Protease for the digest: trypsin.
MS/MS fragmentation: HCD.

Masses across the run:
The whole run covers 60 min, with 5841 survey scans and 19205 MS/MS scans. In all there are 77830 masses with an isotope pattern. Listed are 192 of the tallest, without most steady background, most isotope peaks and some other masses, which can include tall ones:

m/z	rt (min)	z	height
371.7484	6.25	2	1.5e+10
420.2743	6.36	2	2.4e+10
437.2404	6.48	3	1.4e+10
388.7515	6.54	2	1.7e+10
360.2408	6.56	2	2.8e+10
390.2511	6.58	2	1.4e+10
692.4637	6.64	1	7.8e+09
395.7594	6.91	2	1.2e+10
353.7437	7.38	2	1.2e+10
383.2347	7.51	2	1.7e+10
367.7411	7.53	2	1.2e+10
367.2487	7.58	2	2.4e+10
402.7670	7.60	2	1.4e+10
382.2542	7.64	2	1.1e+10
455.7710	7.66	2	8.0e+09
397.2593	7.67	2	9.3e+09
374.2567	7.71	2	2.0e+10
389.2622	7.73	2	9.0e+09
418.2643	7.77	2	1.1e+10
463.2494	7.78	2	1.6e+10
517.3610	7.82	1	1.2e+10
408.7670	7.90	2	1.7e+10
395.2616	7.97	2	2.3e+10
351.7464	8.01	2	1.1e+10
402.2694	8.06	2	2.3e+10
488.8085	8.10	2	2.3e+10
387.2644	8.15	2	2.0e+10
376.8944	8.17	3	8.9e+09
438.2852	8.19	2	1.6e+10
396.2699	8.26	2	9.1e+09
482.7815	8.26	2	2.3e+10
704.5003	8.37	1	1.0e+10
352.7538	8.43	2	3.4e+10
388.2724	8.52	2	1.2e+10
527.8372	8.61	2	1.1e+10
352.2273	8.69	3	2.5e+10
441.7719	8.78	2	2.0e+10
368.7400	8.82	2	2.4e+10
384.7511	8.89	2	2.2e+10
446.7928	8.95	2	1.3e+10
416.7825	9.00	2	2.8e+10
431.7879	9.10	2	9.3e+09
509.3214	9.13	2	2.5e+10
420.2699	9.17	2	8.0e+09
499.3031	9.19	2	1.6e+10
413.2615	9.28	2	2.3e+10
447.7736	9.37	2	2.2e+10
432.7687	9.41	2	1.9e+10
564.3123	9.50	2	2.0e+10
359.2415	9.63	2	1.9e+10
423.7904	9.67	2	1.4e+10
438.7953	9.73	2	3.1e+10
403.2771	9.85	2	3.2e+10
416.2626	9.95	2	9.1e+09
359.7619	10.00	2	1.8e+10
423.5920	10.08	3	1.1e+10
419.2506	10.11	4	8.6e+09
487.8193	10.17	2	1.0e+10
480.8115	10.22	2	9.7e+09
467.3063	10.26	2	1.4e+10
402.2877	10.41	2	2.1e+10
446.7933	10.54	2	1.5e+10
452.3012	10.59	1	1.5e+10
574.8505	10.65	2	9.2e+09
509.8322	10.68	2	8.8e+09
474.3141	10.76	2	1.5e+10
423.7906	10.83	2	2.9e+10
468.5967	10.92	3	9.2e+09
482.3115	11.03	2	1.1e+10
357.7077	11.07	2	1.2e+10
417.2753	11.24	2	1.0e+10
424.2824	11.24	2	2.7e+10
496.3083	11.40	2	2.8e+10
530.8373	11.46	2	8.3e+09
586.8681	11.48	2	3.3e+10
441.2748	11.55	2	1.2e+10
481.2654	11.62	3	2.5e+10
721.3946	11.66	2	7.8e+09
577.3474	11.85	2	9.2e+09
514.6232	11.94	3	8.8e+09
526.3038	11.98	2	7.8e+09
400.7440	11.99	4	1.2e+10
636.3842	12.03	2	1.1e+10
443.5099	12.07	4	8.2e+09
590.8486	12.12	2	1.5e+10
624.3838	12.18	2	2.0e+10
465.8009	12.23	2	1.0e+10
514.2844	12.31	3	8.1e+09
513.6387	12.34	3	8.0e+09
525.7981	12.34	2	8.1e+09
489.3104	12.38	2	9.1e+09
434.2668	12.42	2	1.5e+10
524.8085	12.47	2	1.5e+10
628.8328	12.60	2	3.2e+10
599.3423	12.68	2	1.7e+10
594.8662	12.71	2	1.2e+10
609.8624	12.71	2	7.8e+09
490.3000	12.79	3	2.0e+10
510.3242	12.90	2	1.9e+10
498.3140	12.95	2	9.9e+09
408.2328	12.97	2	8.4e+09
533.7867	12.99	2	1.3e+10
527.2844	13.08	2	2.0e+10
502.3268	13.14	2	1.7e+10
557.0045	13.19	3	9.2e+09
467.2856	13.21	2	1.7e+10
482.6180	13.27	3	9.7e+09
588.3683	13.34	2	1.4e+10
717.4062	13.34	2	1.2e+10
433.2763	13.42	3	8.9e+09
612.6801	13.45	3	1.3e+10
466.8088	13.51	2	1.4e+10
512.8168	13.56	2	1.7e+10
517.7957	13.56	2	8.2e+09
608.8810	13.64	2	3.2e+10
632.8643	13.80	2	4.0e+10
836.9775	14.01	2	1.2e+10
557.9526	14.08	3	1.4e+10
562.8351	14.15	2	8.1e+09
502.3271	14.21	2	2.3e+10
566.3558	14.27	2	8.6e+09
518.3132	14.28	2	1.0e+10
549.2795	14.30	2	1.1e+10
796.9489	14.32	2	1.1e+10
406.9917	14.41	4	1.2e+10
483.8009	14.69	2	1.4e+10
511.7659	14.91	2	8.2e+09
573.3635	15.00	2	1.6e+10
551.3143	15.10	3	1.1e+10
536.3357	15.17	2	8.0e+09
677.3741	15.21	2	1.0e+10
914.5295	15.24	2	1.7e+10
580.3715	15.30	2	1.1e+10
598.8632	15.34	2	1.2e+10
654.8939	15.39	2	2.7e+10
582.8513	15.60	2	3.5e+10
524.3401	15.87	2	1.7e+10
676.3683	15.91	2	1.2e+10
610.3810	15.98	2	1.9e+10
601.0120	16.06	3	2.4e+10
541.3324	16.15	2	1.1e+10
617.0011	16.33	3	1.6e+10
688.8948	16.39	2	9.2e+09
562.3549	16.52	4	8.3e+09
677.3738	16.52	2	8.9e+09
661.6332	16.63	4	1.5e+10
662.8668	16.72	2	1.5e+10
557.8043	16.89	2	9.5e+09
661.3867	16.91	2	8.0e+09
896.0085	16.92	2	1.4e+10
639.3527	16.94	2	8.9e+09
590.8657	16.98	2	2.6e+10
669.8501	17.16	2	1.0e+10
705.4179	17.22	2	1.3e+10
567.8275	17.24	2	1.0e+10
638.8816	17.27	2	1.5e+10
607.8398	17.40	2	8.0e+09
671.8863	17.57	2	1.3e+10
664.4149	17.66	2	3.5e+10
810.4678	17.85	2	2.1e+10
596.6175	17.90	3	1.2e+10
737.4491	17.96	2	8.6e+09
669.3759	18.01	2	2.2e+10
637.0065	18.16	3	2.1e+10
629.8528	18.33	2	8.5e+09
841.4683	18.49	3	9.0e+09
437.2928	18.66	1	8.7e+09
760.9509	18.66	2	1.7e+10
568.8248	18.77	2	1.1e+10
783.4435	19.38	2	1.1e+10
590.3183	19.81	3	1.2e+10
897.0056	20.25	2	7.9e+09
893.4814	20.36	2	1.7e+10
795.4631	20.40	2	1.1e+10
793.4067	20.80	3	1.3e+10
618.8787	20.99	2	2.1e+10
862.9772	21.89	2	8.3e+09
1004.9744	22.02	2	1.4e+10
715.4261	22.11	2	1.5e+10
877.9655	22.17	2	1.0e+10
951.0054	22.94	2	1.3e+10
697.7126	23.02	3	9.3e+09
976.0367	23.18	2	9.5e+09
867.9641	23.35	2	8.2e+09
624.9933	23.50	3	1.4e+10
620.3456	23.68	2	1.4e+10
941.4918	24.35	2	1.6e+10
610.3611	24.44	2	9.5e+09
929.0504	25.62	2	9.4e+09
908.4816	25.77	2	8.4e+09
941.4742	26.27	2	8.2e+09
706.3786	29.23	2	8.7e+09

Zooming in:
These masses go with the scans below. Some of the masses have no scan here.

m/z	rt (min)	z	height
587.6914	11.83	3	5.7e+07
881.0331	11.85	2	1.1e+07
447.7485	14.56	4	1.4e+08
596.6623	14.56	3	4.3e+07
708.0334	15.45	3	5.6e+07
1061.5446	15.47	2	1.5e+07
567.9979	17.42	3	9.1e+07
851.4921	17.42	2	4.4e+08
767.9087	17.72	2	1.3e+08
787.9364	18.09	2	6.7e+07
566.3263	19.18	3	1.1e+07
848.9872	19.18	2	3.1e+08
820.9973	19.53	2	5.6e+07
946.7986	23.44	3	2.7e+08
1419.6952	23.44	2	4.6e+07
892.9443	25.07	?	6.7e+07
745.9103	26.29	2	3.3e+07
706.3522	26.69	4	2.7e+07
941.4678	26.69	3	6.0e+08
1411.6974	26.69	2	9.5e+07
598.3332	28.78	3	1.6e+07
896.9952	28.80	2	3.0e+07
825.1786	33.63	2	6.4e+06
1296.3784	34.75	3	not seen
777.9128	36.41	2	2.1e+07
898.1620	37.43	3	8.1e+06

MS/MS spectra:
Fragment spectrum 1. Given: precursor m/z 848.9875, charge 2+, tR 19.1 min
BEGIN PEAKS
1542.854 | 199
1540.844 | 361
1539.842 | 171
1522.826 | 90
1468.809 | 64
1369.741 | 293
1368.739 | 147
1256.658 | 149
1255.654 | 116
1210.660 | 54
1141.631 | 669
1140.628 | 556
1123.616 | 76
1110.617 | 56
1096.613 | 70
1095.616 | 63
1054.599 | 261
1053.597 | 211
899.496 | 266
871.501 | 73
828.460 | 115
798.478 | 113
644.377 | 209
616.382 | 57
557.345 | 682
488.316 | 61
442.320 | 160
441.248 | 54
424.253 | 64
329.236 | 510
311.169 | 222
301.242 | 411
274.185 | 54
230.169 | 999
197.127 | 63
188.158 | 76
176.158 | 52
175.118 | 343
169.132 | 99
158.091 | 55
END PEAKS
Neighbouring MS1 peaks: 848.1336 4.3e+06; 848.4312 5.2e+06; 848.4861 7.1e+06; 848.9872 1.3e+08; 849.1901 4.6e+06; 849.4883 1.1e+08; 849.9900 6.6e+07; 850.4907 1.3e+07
Proposed sequence: [TMT6plex]-VLDSPSAPVNLTVR, probability 0.99
Annotated peaks: 158.091 -> y1-NH3; 169.132 -> internal-PV-CO; 175.118 -> y1; 197.127 -> internal-PV; 230.169 -> cleaved tag; 274.185 -> y2; 301.242 -> a1; 311.169 -> internal-PVN; 329.236 -> b1; 424.253 -> internal-PVNL; 442.320 -> b2; 488.316 -> y4; 557.345 -> b3; 616.382 -> a4; 644.377 -> b4; 798.478 -> y7; 828.460 -> b6; 871.501 -> a7; 899.496 -> b7; 1053.597 -> y10; 1054.599 -> y10 isotope; 1095.616 -> b9; 1096.613 -> b9 isotope; 1140.628 -> y11; 1141.631 -> y11 isotope; 1255.654 -> y12; 1256.658 -> y12 isotope; 1368.739 -> y13

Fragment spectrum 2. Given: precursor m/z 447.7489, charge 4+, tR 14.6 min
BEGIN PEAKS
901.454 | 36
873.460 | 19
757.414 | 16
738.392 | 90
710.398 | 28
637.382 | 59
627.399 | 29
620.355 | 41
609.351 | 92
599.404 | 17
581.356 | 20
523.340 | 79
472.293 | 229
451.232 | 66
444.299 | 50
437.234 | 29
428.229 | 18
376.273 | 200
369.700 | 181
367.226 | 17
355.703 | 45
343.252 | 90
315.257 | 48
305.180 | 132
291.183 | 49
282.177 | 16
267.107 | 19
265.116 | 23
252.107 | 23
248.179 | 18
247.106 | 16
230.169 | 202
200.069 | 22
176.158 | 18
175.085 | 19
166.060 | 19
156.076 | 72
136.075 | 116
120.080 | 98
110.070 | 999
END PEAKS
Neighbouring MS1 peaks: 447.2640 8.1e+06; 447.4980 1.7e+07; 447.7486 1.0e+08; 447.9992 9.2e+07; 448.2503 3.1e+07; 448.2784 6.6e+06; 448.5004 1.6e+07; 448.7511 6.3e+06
Proposed sequence: [TMT6plex]-LEHEYIHNFK[TMT6plex], probability 0.99
Annotated peaks: 110.070 -> Imm-H; 120.080 -> Imm-F; 136.075 -> Imm-Y; 230.169 -> cleaved tag; 252.107 -> internal-HN; 267.107 -> internal-EH; 305.180 -> b3 2+; 315.257 -> a1; 343.252 -> b1; 369.700 -> b4 2+; 376.273 -> y1; 444.299 -> a2; 451.232 -> b5 2+; 472.293 -> b2; 523.340 -> y2; 581.356 -> a3; 609.351 -> b3; 620.355 -> y3-NH3; 637.382 -> y3; 710.398 -> a4; 738.392 -> b4; 757.414 -> y4-NH3; 873.460 -> a5; 901.454 -> b5

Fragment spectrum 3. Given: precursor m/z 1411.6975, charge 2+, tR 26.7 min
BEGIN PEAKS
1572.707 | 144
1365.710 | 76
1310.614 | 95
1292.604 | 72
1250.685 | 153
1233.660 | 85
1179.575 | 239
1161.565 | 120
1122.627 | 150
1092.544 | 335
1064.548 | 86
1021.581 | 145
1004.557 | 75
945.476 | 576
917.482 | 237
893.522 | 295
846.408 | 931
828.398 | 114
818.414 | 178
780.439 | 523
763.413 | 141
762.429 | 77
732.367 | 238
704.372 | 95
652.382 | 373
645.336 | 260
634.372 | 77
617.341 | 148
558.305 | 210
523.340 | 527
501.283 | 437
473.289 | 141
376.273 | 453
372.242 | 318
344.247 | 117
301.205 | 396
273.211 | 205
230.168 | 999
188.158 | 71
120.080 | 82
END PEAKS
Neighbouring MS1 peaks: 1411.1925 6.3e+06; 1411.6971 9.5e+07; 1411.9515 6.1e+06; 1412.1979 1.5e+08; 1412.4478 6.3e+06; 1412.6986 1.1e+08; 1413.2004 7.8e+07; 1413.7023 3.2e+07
Proposed sequence: [TMT6plex]-AAEGSSNVFSMFDQTQIQEFK[TMT6plex], probability 0.99
Annotated peaks: 120.080 -> Imm-F; 230.168 -> cleaved tag; 273.211 -> a1; 301.205 -> b1; 344.247 -> a2; 372.242 -> b2; 376.273 -> y1; 473.289 -> a3; 501.283 -> b3; 523.340 -> y2; 558.305 -> b4; 617.341 -> a5; 634.372 -> y3-H2O; 645.336 -> b5; 652.382 -> y3; 704.372 -> a6; 732.367 -> b6; 762.429 -> y4-H2O; 763.413 -> y4-NH3; 780.439 -> y4; 818.414 -> a7; 828.398 -> b7-H2O; 846.408 -> b7; 893.522 -> y5; 917.482 -> a8; 945.476 -> b8; 1004.557 -> y6-NH3; 1021.581 -> y6; 1064.548 -> a9; 1092.544 -> b9; 1122.627 -> y7; 1161.565 -> y18 2+; 1179.575 -> b10; 1233.660 -> y8-NH3; 1250.685 -> y8; 1292.604 -> b11-H2O; 1310.614 -> b11; 1365.710 -> y9; 1572.707 -> b13

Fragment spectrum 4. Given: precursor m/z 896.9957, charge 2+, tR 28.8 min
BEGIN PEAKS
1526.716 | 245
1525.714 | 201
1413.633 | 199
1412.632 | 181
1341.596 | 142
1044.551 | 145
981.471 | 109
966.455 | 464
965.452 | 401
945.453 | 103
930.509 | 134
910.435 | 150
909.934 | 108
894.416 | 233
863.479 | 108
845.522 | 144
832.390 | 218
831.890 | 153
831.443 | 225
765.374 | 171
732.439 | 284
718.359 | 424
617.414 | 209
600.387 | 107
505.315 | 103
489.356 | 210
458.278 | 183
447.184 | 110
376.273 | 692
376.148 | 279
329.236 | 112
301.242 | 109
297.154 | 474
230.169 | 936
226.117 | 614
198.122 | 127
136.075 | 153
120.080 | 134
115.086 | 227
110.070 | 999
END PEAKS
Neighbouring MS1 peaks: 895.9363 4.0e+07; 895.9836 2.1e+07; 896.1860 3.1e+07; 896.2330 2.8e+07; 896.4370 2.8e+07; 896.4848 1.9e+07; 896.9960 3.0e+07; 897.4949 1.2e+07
Proposed sequence: [TMT6plex]-VEMEIVNMLEK[TMT6plex], probability 0.99
Annotated peaks: 230.169 -> cleaved tag; 301.242 -> a1; 329.236 -> b1; 376.273 -> y1; 458.278 -> b2; 505.315 -> y2; 600.387 -> y3-H2O; 718.359 -> b4; 831.443 -> b5; 863.479 -> y5; 930.509 -> b6; 1044.551 -> b7

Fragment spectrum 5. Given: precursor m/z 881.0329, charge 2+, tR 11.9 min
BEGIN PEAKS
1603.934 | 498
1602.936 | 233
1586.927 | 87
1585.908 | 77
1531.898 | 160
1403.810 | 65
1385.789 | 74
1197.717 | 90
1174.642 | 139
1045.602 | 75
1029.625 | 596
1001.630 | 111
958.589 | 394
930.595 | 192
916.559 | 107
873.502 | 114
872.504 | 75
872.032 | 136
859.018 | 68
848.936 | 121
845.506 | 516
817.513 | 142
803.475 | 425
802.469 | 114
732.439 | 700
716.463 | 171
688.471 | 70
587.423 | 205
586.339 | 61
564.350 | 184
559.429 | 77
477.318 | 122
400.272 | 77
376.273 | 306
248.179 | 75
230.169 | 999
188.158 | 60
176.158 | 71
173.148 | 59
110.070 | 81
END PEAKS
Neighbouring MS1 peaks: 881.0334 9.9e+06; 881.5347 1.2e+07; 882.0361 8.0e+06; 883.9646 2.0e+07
Proposed sequence: [TMT6plex]-K[TMT6plex]EEIAPASTK[TMT6plex], probability 0.99
Annotated peaks: 230.169 -> cleaved tag; 376.273 -> y1; 477.318 -> y2; 559.429 -> a1; 564.350 -> y3; 587.423 -> b1; 688.471 -> a2; 716.463 -> b2; 732.439 -> y5; 803.475 -> y6; 817.513 -> a3; 845.506 -> b3; 872.032 -> precursor-H2O 2+; 916.559 -> y7; 930.595 -> a4; 958.589 -> b4; 1001.630 -> a5; 1029.625 -> b5; 1045.602 -> y8; 1174.642 -> y9; 1197.717 -> b7; 1385.789 -> b9

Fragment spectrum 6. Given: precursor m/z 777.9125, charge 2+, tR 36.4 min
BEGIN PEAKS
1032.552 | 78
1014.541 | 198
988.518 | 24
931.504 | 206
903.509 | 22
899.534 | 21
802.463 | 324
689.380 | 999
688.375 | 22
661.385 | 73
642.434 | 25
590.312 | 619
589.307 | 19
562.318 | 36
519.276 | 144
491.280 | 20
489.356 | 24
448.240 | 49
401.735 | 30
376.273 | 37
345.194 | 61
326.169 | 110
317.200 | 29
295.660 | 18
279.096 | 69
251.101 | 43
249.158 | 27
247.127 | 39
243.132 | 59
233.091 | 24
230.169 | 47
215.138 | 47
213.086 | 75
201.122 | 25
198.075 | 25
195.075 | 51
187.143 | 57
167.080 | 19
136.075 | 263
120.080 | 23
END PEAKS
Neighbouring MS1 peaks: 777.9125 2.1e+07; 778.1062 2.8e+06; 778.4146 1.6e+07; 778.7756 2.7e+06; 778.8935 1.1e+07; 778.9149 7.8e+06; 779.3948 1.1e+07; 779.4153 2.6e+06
Proposed sequence: [TMT6plex]-SMAAVLETLYDL, probability 0.99
Annotated peaks: 136.075 -> Imm-Y; 187.143 -> internal-TL-CO; 215.138 -> internal-TL; 230.169 -> cleaved tag; 243.132 -> internal-LE; 247.127 -> y2; 251.101 -> internal-YD-CO; 279.096 -> internal-YD; 317.200 -> b1; 448.240 -> b2; 491.280 -> a3; 519.276 -> b3; 562.318 -> a4; 590.312 -> b4; 661.385 -> a5; 689.380 -> b5; 802.463 -> b6; 903.509 -> a7; 931.504 -> b7; 1014.541 -> b8-H2O; 1032.552 -> b8

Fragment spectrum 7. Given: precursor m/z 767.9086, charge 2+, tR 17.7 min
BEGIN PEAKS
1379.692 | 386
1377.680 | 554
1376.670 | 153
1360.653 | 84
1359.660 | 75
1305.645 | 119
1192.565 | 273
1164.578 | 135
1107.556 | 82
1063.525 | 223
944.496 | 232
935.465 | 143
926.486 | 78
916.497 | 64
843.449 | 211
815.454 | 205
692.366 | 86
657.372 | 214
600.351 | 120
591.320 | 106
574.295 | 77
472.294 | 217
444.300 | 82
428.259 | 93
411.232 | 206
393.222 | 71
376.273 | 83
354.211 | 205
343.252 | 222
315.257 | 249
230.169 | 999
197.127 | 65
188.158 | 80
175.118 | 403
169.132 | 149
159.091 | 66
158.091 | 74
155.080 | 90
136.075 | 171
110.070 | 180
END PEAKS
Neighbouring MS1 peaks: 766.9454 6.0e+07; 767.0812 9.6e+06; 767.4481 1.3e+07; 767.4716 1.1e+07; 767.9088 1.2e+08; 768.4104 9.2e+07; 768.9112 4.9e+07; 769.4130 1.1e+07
Proposed sequence: [TMT6plex]-IEQGWTYGPVR, probability 0.99
Annotated peaks: 136.075 -> Imm-Y; 155.080 -> internal-GP; 158.091 -> y1-NH3; 159.091 -> Imm-W; 169.132 -> internal-PV-CO; 175.118 -> y1; 197.127 -> internal-PV; 230.169 -> cleaved tag; 315.257 -> a1; 343.252 -> b1; 354.211 -> y3-NH3; 411.232 -> y4-NH3; 428.259 -> y4; 444.300 -> a2; 472.294 -> b2; 574.295 -> y5-NH3; 591.320 -> y5; 600.351 -> b3; 657.372 -> b4; 692.366 -> y6; 815.454 -> a5; 843.449 -> b5; 916.497 -> a6; 926.486 -> b6-H2O; 935.465 -> y8; 944.496 -> b6; 1063.525 -> y9; 1107.556 -> b7; 1164.578 -> b8; 1192.565 -> y10

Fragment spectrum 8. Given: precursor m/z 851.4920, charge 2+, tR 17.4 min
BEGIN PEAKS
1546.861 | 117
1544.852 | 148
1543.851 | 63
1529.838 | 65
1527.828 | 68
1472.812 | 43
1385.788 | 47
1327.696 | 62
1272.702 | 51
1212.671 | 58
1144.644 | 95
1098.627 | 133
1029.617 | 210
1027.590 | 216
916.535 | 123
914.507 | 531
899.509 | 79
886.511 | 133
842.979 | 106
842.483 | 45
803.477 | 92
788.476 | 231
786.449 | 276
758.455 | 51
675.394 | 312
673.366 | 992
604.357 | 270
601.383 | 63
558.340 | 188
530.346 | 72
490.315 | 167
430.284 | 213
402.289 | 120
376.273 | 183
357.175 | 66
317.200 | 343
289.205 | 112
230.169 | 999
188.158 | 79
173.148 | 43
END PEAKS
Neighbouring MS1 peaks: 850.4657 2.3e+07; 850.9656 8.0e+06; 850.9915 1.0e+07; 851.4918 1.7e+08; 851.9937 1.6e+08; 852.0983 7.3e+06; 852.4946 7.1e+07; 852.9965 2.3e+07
Proposed sequence: [TMT6plex]-SLQDLQLANNK[TMT6plex], probability 0.99
Annotated peaks: 230.169 -> cleaved tag; 289.205 -> a1; 317.200 -> b1; 357.175 -> internal-LQD; 376.273 -> y1; 402.289 -> a2; 430.284 -> b2; 490.315 -> y2; 530.346 -> a3; 558.340 -> b3; 604.357 -> y3; 673.366 -> b4; 675.394 -> y4; 758.455 -> a5; 786.449 -> b5; 788.476 -> y5; 842.483 -> precursor-H2O 2+; 842.979 -> precursor-NH3 2+; 886.511 -> a6; 899.509 -> y6-NH3; 914.507 -> b6; 916.535 -> y6; 1027.590 -> b7; 1029.617 -> y7; 1098.627 -> b8; 1144.644 -> y8; 1212.671 -> b9; 1272.702 -> y9; 1385.788 -> y10

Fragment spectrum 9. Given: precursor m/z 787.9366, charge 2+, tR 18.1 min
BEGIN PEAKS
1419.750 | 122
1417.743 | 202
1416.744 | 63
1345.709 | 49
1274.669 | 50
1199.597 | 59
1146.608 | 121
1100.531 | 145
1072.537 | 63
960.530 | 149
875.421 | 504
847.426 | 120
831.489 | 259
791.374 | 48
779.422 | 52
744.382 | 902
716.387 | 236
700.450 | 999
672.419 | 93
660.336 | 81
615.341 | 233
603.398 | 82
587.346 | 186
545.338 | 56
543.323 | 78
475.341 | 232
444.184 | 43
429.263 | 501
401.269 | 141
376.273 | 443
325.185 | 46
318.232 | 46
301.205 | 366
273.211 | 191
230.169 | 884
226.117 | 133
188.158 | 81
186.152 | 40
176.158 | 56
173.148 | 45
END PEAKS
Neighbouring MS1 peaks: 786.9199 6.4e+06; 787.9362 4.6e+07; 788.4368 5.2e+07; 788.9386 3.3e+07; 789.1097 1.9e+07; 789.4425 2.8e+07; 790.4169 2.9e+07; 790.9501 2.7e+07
Proposed sequence: [TMT6plex]-AQWEMPQVK[TMT6plex], probability 0.99
Annotated peaks: 226.117 -> internal-PQ; 230.169 -> cleaved tag; 273.211 -> a1; 301.205 -> b1; 325.185 -> internal-PQV; 376.273 -> y1; 401.269 -> a2; 429.263 -> b2; 444.184 -> internal-QWE; 475.341 -> y2; 587.346 -> a3; 603.398 -> y3; 615.341 -> b3; 700.450 -> y4; 716.387 -> a4; 744.382 -> b4; 779.422 -> precursor-NH3 2+; 831.489 -> y5; 847.426 -> a5; 875.421 -> b5; 960.530 -> y6; 1072.537 -> a7; 1100.531 -> b7; 1146.608 -> y7; 1199.597 -> b8; 1274.669 -> y8

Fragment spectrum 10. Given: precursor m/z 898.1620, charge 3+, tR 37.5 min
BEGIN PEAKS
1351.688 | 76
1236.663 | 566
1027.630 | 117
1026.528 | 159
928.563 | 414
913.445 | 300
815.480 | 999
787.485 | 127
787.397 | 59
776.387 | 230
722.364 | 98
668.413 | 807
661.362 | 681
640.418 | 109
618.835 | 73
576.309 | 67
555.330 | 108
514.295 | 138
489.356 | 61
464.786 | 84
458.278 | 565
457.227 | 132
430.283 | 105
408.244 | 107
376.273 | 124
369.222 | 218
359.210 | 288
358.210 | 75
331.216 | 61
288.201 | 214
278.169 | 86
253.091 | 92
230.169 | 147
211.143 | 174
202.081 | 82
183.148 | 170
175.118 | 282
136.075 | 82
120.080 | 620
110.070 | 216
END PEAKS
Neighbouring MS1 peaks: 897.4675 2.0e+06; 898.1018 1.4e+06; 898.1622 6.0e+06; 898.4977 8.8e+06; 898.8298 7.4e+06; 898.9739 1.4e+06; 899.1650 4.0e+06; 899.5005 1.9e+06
Proposed sequence: [TMT6plex]-EVPIFLVSNLDPLLHDFPELR, probability 0.99
Annotated peaks: 110.070 -> Imm-H; 120.080 -> Imm-F; 175.118 -> y1; 183.148 -> internal-PI-CO; 202.081 -> internal-SN; 211.143 -> internal-PI; 230.169 -> cleaved tag; 253.091 -> internal-HD; 288.201 -> y2; 331.216 -> a1; 358.210 -> internal-PIF; 359.210 -> b1; 430.283 -> a2; 457.227 -> y7 2+; 458.278 -> b2; 514.295 -> y4; 555.330 -> b3; 576.309 -> internal-PLLHD; 618.835 -> y10 2+; 640.418 -> a4; 661.362 -> y5; 668.413 -> b4; 776.387 -> y6; 787.485 -> a5; 815.480 -> b5; 913.445 -> y7; 928.563 -> b6; 1026.528 -> y8; 1027.630 -> b7; 1236.663 -> y10; 1351.688 -> y11

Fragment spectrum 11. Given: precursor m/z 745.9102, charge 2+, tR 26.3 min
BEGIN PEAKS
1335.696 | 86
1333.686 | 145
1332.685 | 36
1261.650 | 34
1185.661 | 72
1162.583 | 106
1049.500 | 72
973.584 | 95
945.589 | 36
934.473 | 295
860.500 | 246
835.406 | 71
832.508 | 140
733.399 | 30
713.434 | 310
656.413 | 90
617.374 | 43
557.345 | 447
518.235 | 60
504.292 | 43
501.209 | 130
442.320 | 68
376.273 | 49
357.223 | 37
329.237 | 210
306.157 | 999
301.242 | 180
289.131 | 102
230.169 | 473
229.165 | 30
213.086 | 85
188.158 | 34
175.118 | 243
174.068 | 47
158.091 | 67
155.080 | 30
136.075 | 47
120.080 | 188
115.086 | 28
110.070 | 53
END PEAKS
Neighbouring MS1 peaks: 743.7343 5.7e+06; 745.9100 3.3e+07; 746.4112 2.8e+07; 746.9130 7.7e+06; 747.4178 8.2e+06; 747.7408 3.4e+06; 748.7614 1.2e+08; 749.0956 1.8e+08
Proposed sequence: [TMT6plex]-VLDVGFLPDMR, probability 0.99
Annotated peaks: 120.080 -> Imm-F; 158.091 -> y1-NH3; 175.118 -> y1; 213.086 -> internal-PD; 230.169 -> cleaved tag; 289.131 -> y2-NH3; 301.242 -> a1; 306.157 -> y2; 329.237 -> b1; 442.320 -> b2; 501.209 -> y4-NH3; 518.235 -> y4; 557.345 -> b3; 656.413 -> b4; 713.434 -> b5; 832.508 -> a6; 835.406 -> y7; 860.500 -> b6; 934.473 -> y8; 945.589 -> a7; 973.584 -> b7; 1049.500 -> y9; 1162.583 -> y10; 1185.661 -> b9

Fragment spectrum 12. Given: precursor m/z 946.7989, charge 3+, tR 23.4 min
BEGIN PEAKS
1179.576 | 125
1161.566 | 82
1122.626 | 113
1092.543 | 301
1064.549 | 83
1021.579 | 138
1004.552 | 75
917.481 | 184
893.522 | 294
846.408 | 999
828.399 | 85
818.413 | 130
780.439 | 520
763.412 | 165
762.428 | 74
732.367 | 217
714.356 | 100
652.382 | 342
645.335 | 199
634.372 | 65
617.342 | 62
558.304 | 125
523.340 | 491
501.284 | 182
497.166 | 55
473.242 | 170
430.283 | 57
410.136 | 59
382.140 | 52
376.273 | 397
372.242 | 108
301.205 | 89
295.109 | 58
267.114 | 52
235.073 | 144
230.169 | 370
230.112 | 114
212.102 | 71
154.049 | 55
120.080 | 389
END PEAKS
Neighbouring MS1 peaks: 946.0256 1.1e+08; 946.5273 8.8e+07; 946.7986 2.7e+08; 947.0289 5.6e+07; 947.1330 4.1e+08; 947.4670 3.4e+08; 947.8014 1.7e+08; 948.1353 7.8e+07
Against scan 3, the neutral mass is about 15.99 Da heavier. Recurring here: scan 3's b10, y1, y2, y3, y4, y5, y6 and y7.
Proposed sequence: [TMT6plex]-AAEGSSNVFSM[Oxidation]FDQTQIQEFK[TMT6plex], probability 0.99
Annotated peaks: 120.080 -> Imm-F; 212.102 -> internal-QT-H2O; 230.112 -> internal-QT; 230.169 -> cleaved tag; 235.073 -> internal-SM[Oxidation]; 267.114 -> internal-M[Oxidation]F-CO; 295.109 -> internal-M[Oxidation]F; 301.205 -> b1; 372.242 -> b2; 376.273 -> y1; 382.140 -> internal-FSM[Oxidation]; 410.136 -> internal-M[Oxidation]FD; 497.166 -> internal-SM[Oxidation]FD; 501.284 -> b3; 523.340 -> y2; 558.304 -> b4; 617.342 -> a5; 634.372 -> y3-H2O; 645.335 -> b5; 652.382 -> y3; 714.356 -> b6-H2O; 732.367 -> b6; 762.428 -> y4-H2O; 763.412 -> y4-NH3; 780.439 -> y4; 818.413 -> a7; 828.399 -> b7-H2O; 846.408 -> b7; 893.522 -> y5; 1004.552 -> y6-NH3; 1021.579 -> y6; 1064.549 -> a9; 1092.543 -> b9; 1122.626 -> y7; 1161.566 -> b10-H2O; 1179.576 -> b10

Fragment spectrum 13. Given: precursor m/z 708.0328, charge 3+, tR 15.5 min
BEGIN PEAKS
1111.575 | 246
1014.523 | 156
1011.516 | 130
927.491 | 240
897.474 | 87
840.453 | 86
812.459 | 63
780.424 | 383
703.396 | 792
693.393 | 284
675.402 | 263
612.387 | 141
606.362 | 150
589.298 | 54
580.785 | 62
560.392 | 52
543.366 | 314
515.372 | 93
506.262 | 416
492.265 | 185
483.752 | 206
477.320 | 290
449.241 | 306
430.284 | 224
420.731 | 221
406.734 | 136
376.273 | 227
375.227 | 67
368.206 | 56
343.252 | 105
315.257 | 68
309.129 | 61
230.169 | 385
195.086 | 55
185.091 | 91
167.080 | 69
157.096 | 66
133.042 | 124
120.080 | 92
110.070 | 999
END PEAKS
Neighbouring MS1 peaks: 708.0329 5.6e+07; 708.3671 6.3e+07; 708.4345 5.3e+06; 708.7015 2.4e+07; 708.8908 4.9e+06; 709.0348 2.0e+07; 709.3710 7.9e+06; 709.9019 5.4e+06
Proposed sequence: [TMT6plex]-ISLC[Carbamidomethyl]HGNPSFSSETK[TMT6plex], probability 0.99
Annotated peaks: 110.070 -> Imm-H; 120.080 -> Imm-F; 133.042 -> Imm-C(cam); 157.096 -> internal-PS-CO; 167.080 -> internal-PS-H2O; 185.091 -> internal-PS; 195.086 -> internal-HG; 230.169 -> cleaved tag; 309.129 -> internal-HGN; 315.257 -> a1; 343.252 -> b1; 376.273 -> y1; 420.731 -> b5 2+; 430.284 -> b2; 449.241 -> b6 2+; 477.320 -> y2; 506.262 -> b7 2+; 515.372 -> a3; 543.366 -> b3; 589.298 -> b9-H2O 2+; 606.362 -> y3; 675.402 -> a4; 693.393 -> y4; 703.396 -> b4; 780.424 -> y5; 812.459 -> a5; 840.453 -> b5; 897.474 -> b6; 927.491 -> y6; 1011.516 -> b7; 1014.523 -> y7; 1111.575 -> y8

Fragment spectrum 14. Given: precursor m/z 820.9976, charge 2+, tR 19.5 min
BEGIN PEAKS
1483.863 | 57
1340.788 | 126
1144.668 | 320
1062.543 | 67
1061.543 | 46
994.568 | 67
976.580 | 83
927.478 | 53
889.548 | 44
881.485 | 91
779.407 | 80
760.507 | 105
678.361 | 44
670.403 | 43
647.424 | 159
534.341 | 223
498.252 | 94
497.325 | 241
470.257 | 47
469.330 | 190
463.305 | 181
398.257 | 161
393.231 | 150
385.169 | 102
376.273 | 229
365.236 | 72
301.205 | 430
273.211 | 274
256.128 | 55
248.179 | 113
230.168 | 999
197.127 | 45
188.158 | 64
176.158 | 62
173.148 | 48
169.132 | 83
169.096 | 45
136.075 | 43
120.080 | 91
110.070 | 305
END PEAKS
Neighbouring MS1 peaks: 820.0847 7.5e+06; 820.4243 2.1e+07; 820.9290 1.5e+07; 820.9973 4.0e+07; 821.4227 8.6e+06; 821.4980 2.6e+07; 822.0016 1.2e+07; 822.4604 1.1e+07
Proposed sequence: [TMT6plex]-APVPASELLASK[TMT6plex], probability 0.99
Annotated peaks: 169.096 -> internal-PA; 169.132 -> internal-PV-CO; 197.127 -> internal-PV; 230.168 -> cleaved tag; 256.128 -> internal-PAS; 273.211 -> a1; 301.205 -> b1; 376.273 -> y1; 385.169 -> internal-PASE; 398.257 -> b2; 463.305 -> y2; 469.330 -> a3; 497.325 -> b3; 498.252 -> internal-PASEL; 534.341 -> y3; 647.424 -> y4; 760.507 -> y5; 881.485 -> b7; 889.548 -> y6; 976.580 -> y7; 994.568 -> b8; 1144.668 -> y9; 1340.788 -> y11

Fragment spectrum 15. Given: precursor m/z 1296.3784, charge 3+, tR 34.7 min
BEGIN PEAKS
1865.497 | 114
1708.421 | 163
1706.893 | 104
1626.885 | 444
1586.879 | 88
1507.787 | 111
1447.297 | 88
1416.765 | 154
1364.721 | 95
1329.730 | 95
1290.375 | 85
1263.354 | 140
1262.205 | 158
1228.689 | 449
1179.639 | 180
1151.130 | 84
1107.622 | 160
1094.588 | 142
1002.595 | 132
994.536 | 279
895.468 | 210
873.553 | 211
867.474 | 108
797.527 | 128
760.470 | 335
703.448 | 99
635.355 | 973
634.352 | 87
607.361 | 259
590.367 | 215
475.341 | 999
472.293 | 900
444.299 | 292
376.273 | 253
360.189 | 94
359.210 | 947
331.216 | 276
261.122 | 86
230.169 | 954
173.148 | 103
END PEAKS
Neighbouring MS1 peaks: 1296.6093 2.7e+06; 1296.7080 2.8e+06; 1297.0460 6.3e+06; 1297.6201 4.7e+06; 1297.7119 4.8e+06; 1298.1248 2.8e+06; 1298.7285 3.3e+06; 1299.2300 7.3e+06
Proposed sequence: [TMT6plex]-EIYPYVIQELRPTLNELGISTPEELGLDK[TMT6plex]V, probability 0.99
Annotated peaks: 230.169 -> cleaved tag; 261.122 -> internal-YP; 331.216 -> a1; 359.210 -> b1; 360.189 -> internal-PYV; 444.299 -> a2; 472.293 -> b2; 475.341 -> y2; 590.367 -> y3; 607.361 -> a3; 635.355 -> b3; 703.448 -> y4; 760.470 -> y5; 867.474 -> a5; 873.553 -> y6; 895.468 -> b5; 994.536 -> b6; 1002.595 -> y7; 1094.588 -> b16 2+; 1107.622 -> b7; 1151.130 -> b17 2+; 1179.639 -> b18 2+; 1228.689 -> y9; 1262.205 -> y21 2+; 1290.375 -> precursor-H2O 3+; 1329.730 -> y10; 1364.721 -> b9; 1416.765 -> y11; 1447.297 -> y24 2+; 1507.787 -> b24 2+; 1586.879 -> y13; 1626.885 -> y27 2+; 1706.893 -> b28 2+; 1708.421 -> y28 2+

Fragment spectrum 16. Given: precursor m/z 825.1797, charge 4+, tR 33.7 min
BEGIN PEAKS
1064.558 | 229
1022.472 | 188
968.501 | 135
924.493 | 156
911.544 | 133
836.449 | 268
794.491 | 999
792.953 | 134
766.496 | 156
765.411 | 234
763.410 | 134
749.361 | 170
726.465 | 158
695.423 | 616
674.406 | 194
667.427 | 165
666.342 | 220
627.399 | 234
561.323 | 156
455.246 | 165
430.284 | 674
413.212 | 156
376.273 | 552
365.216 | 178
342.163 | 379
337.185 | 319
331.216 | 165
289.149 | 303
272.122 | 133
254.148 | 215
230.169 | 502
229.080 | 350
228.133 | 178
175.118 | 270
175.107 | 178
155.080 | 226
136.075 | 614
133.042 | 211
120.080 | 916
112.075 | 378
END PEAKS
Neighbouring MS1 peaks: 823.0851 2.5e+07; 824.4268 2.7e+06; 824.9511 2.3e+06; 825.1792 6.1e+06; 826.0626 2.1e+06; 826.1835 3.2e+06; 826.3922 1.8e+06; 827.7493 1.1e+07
Proposed sequence: [TMT6plex]-MVTLYDNEEVGSESAQGAQSLLTELILR at M+2, probability 0.35 or [TMT6plex]-TVPPAVPGVTFLSGGQSEEEASLNLNAINR at M+1, probability 0.20
Another sequence also explains some of the peaks.
Annotated peaks, assuming the first: 136.075 -> Imm-Y; 175.118 -> y1; 230.169 -> cleaved tag; 561.323 -> b3; 674.406 -> b4; 726.465 -> y6-H2O

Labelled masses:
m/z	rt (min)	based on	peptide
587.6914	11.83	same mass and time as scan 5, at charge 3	[TMT6plex]-K[TMT6plex]EEIAPASTK[TMT6plex]
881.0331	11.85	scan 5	[TMT6plex]-K[TMT6plex]EEIAPASTK[TMT6plex]
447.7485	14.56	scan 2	[TMT6plex]-LEHEYIHNFK[TMT6plex]
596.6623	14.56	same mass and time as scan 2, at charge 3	[TMT6plex]-LEHEYIHNFK[TMT6plex]
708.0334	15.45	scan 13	[TMT6plex]-ISLC[Carbamidomethyl]HGNPSFSSETK[TMT6plex]
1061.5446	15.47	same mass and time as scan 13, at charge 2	[TMT6plex]-ISLC[Carbamidomethyl]HGNPSFSSETK[TMT6plex]
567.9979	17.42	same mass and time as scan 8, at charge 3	[TMT6plex]-SLQDLQLANNK[TMT6plex]
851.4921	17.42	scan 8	[TMT6plex]-SLQDLQLANNK[TMT6plex]
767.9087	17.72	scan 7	[TMT6plex]-IEQGWTYGPVR
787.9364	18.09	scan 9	[TMT6plex]-AQWEMPQVK[TMT6plex]
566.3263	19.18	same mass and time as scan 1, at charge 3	[TMT6plex]-VLDSPSAPVNLTVR
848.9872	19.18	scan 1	[TMT6plex]-VLDSPSAPVNLTVR
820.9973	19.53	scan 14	[TMT6plex]-APVPASELLASK[TMT6plex]
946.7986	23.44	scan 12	[TMT6plex]-AAEGSSNVFSM[Oxidation]FDQTQIQEFK[TMT6plex]
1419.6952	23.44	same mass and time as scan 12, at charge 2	[TMT6plex]-AAEGSSNVFSM[Oxidation]FDQTQIQEFK[TMT6plex]
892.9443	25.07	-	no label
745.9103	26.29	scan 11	[TMT6plex]-VLDVGFLPDMR
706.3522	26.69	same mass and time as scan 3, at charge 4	[TMT6plex]-AAEGSSNVFSMFDQTQIQEFK[TMT6plex]
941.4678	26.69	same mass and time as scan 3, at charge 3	[TMT6plex]-AAEGSSNVFSMFDQTQIQEFK[TMT6plex]
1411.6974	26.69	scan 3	[TMT6plex]-AAEGSSNVFSMFDQTQIQEFK[TMT6plex]
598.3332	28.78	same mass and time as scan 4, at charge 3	[TMT6plex]-VEMEIVNMLEK[TMT6plex]
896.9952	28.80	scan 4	[TMT6plex]-VEMEIVNMLEK[TMT6plex]
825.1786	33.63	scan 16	[TMT6plex]-MVTLYDNEEVGSESAQGAQSLLTELILR at M+2 (only a guess)
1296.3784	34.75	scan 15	[TMT6plex]-EIYPYVIQELRPTLNELGISTPEELGLDK[TMT6plex]V
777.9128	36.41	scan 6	[TMT6plex]-SMAAVLETLYDL
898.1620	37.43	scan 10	[TMT6plex]-EVPIFLVSNLDPLLHDFPELR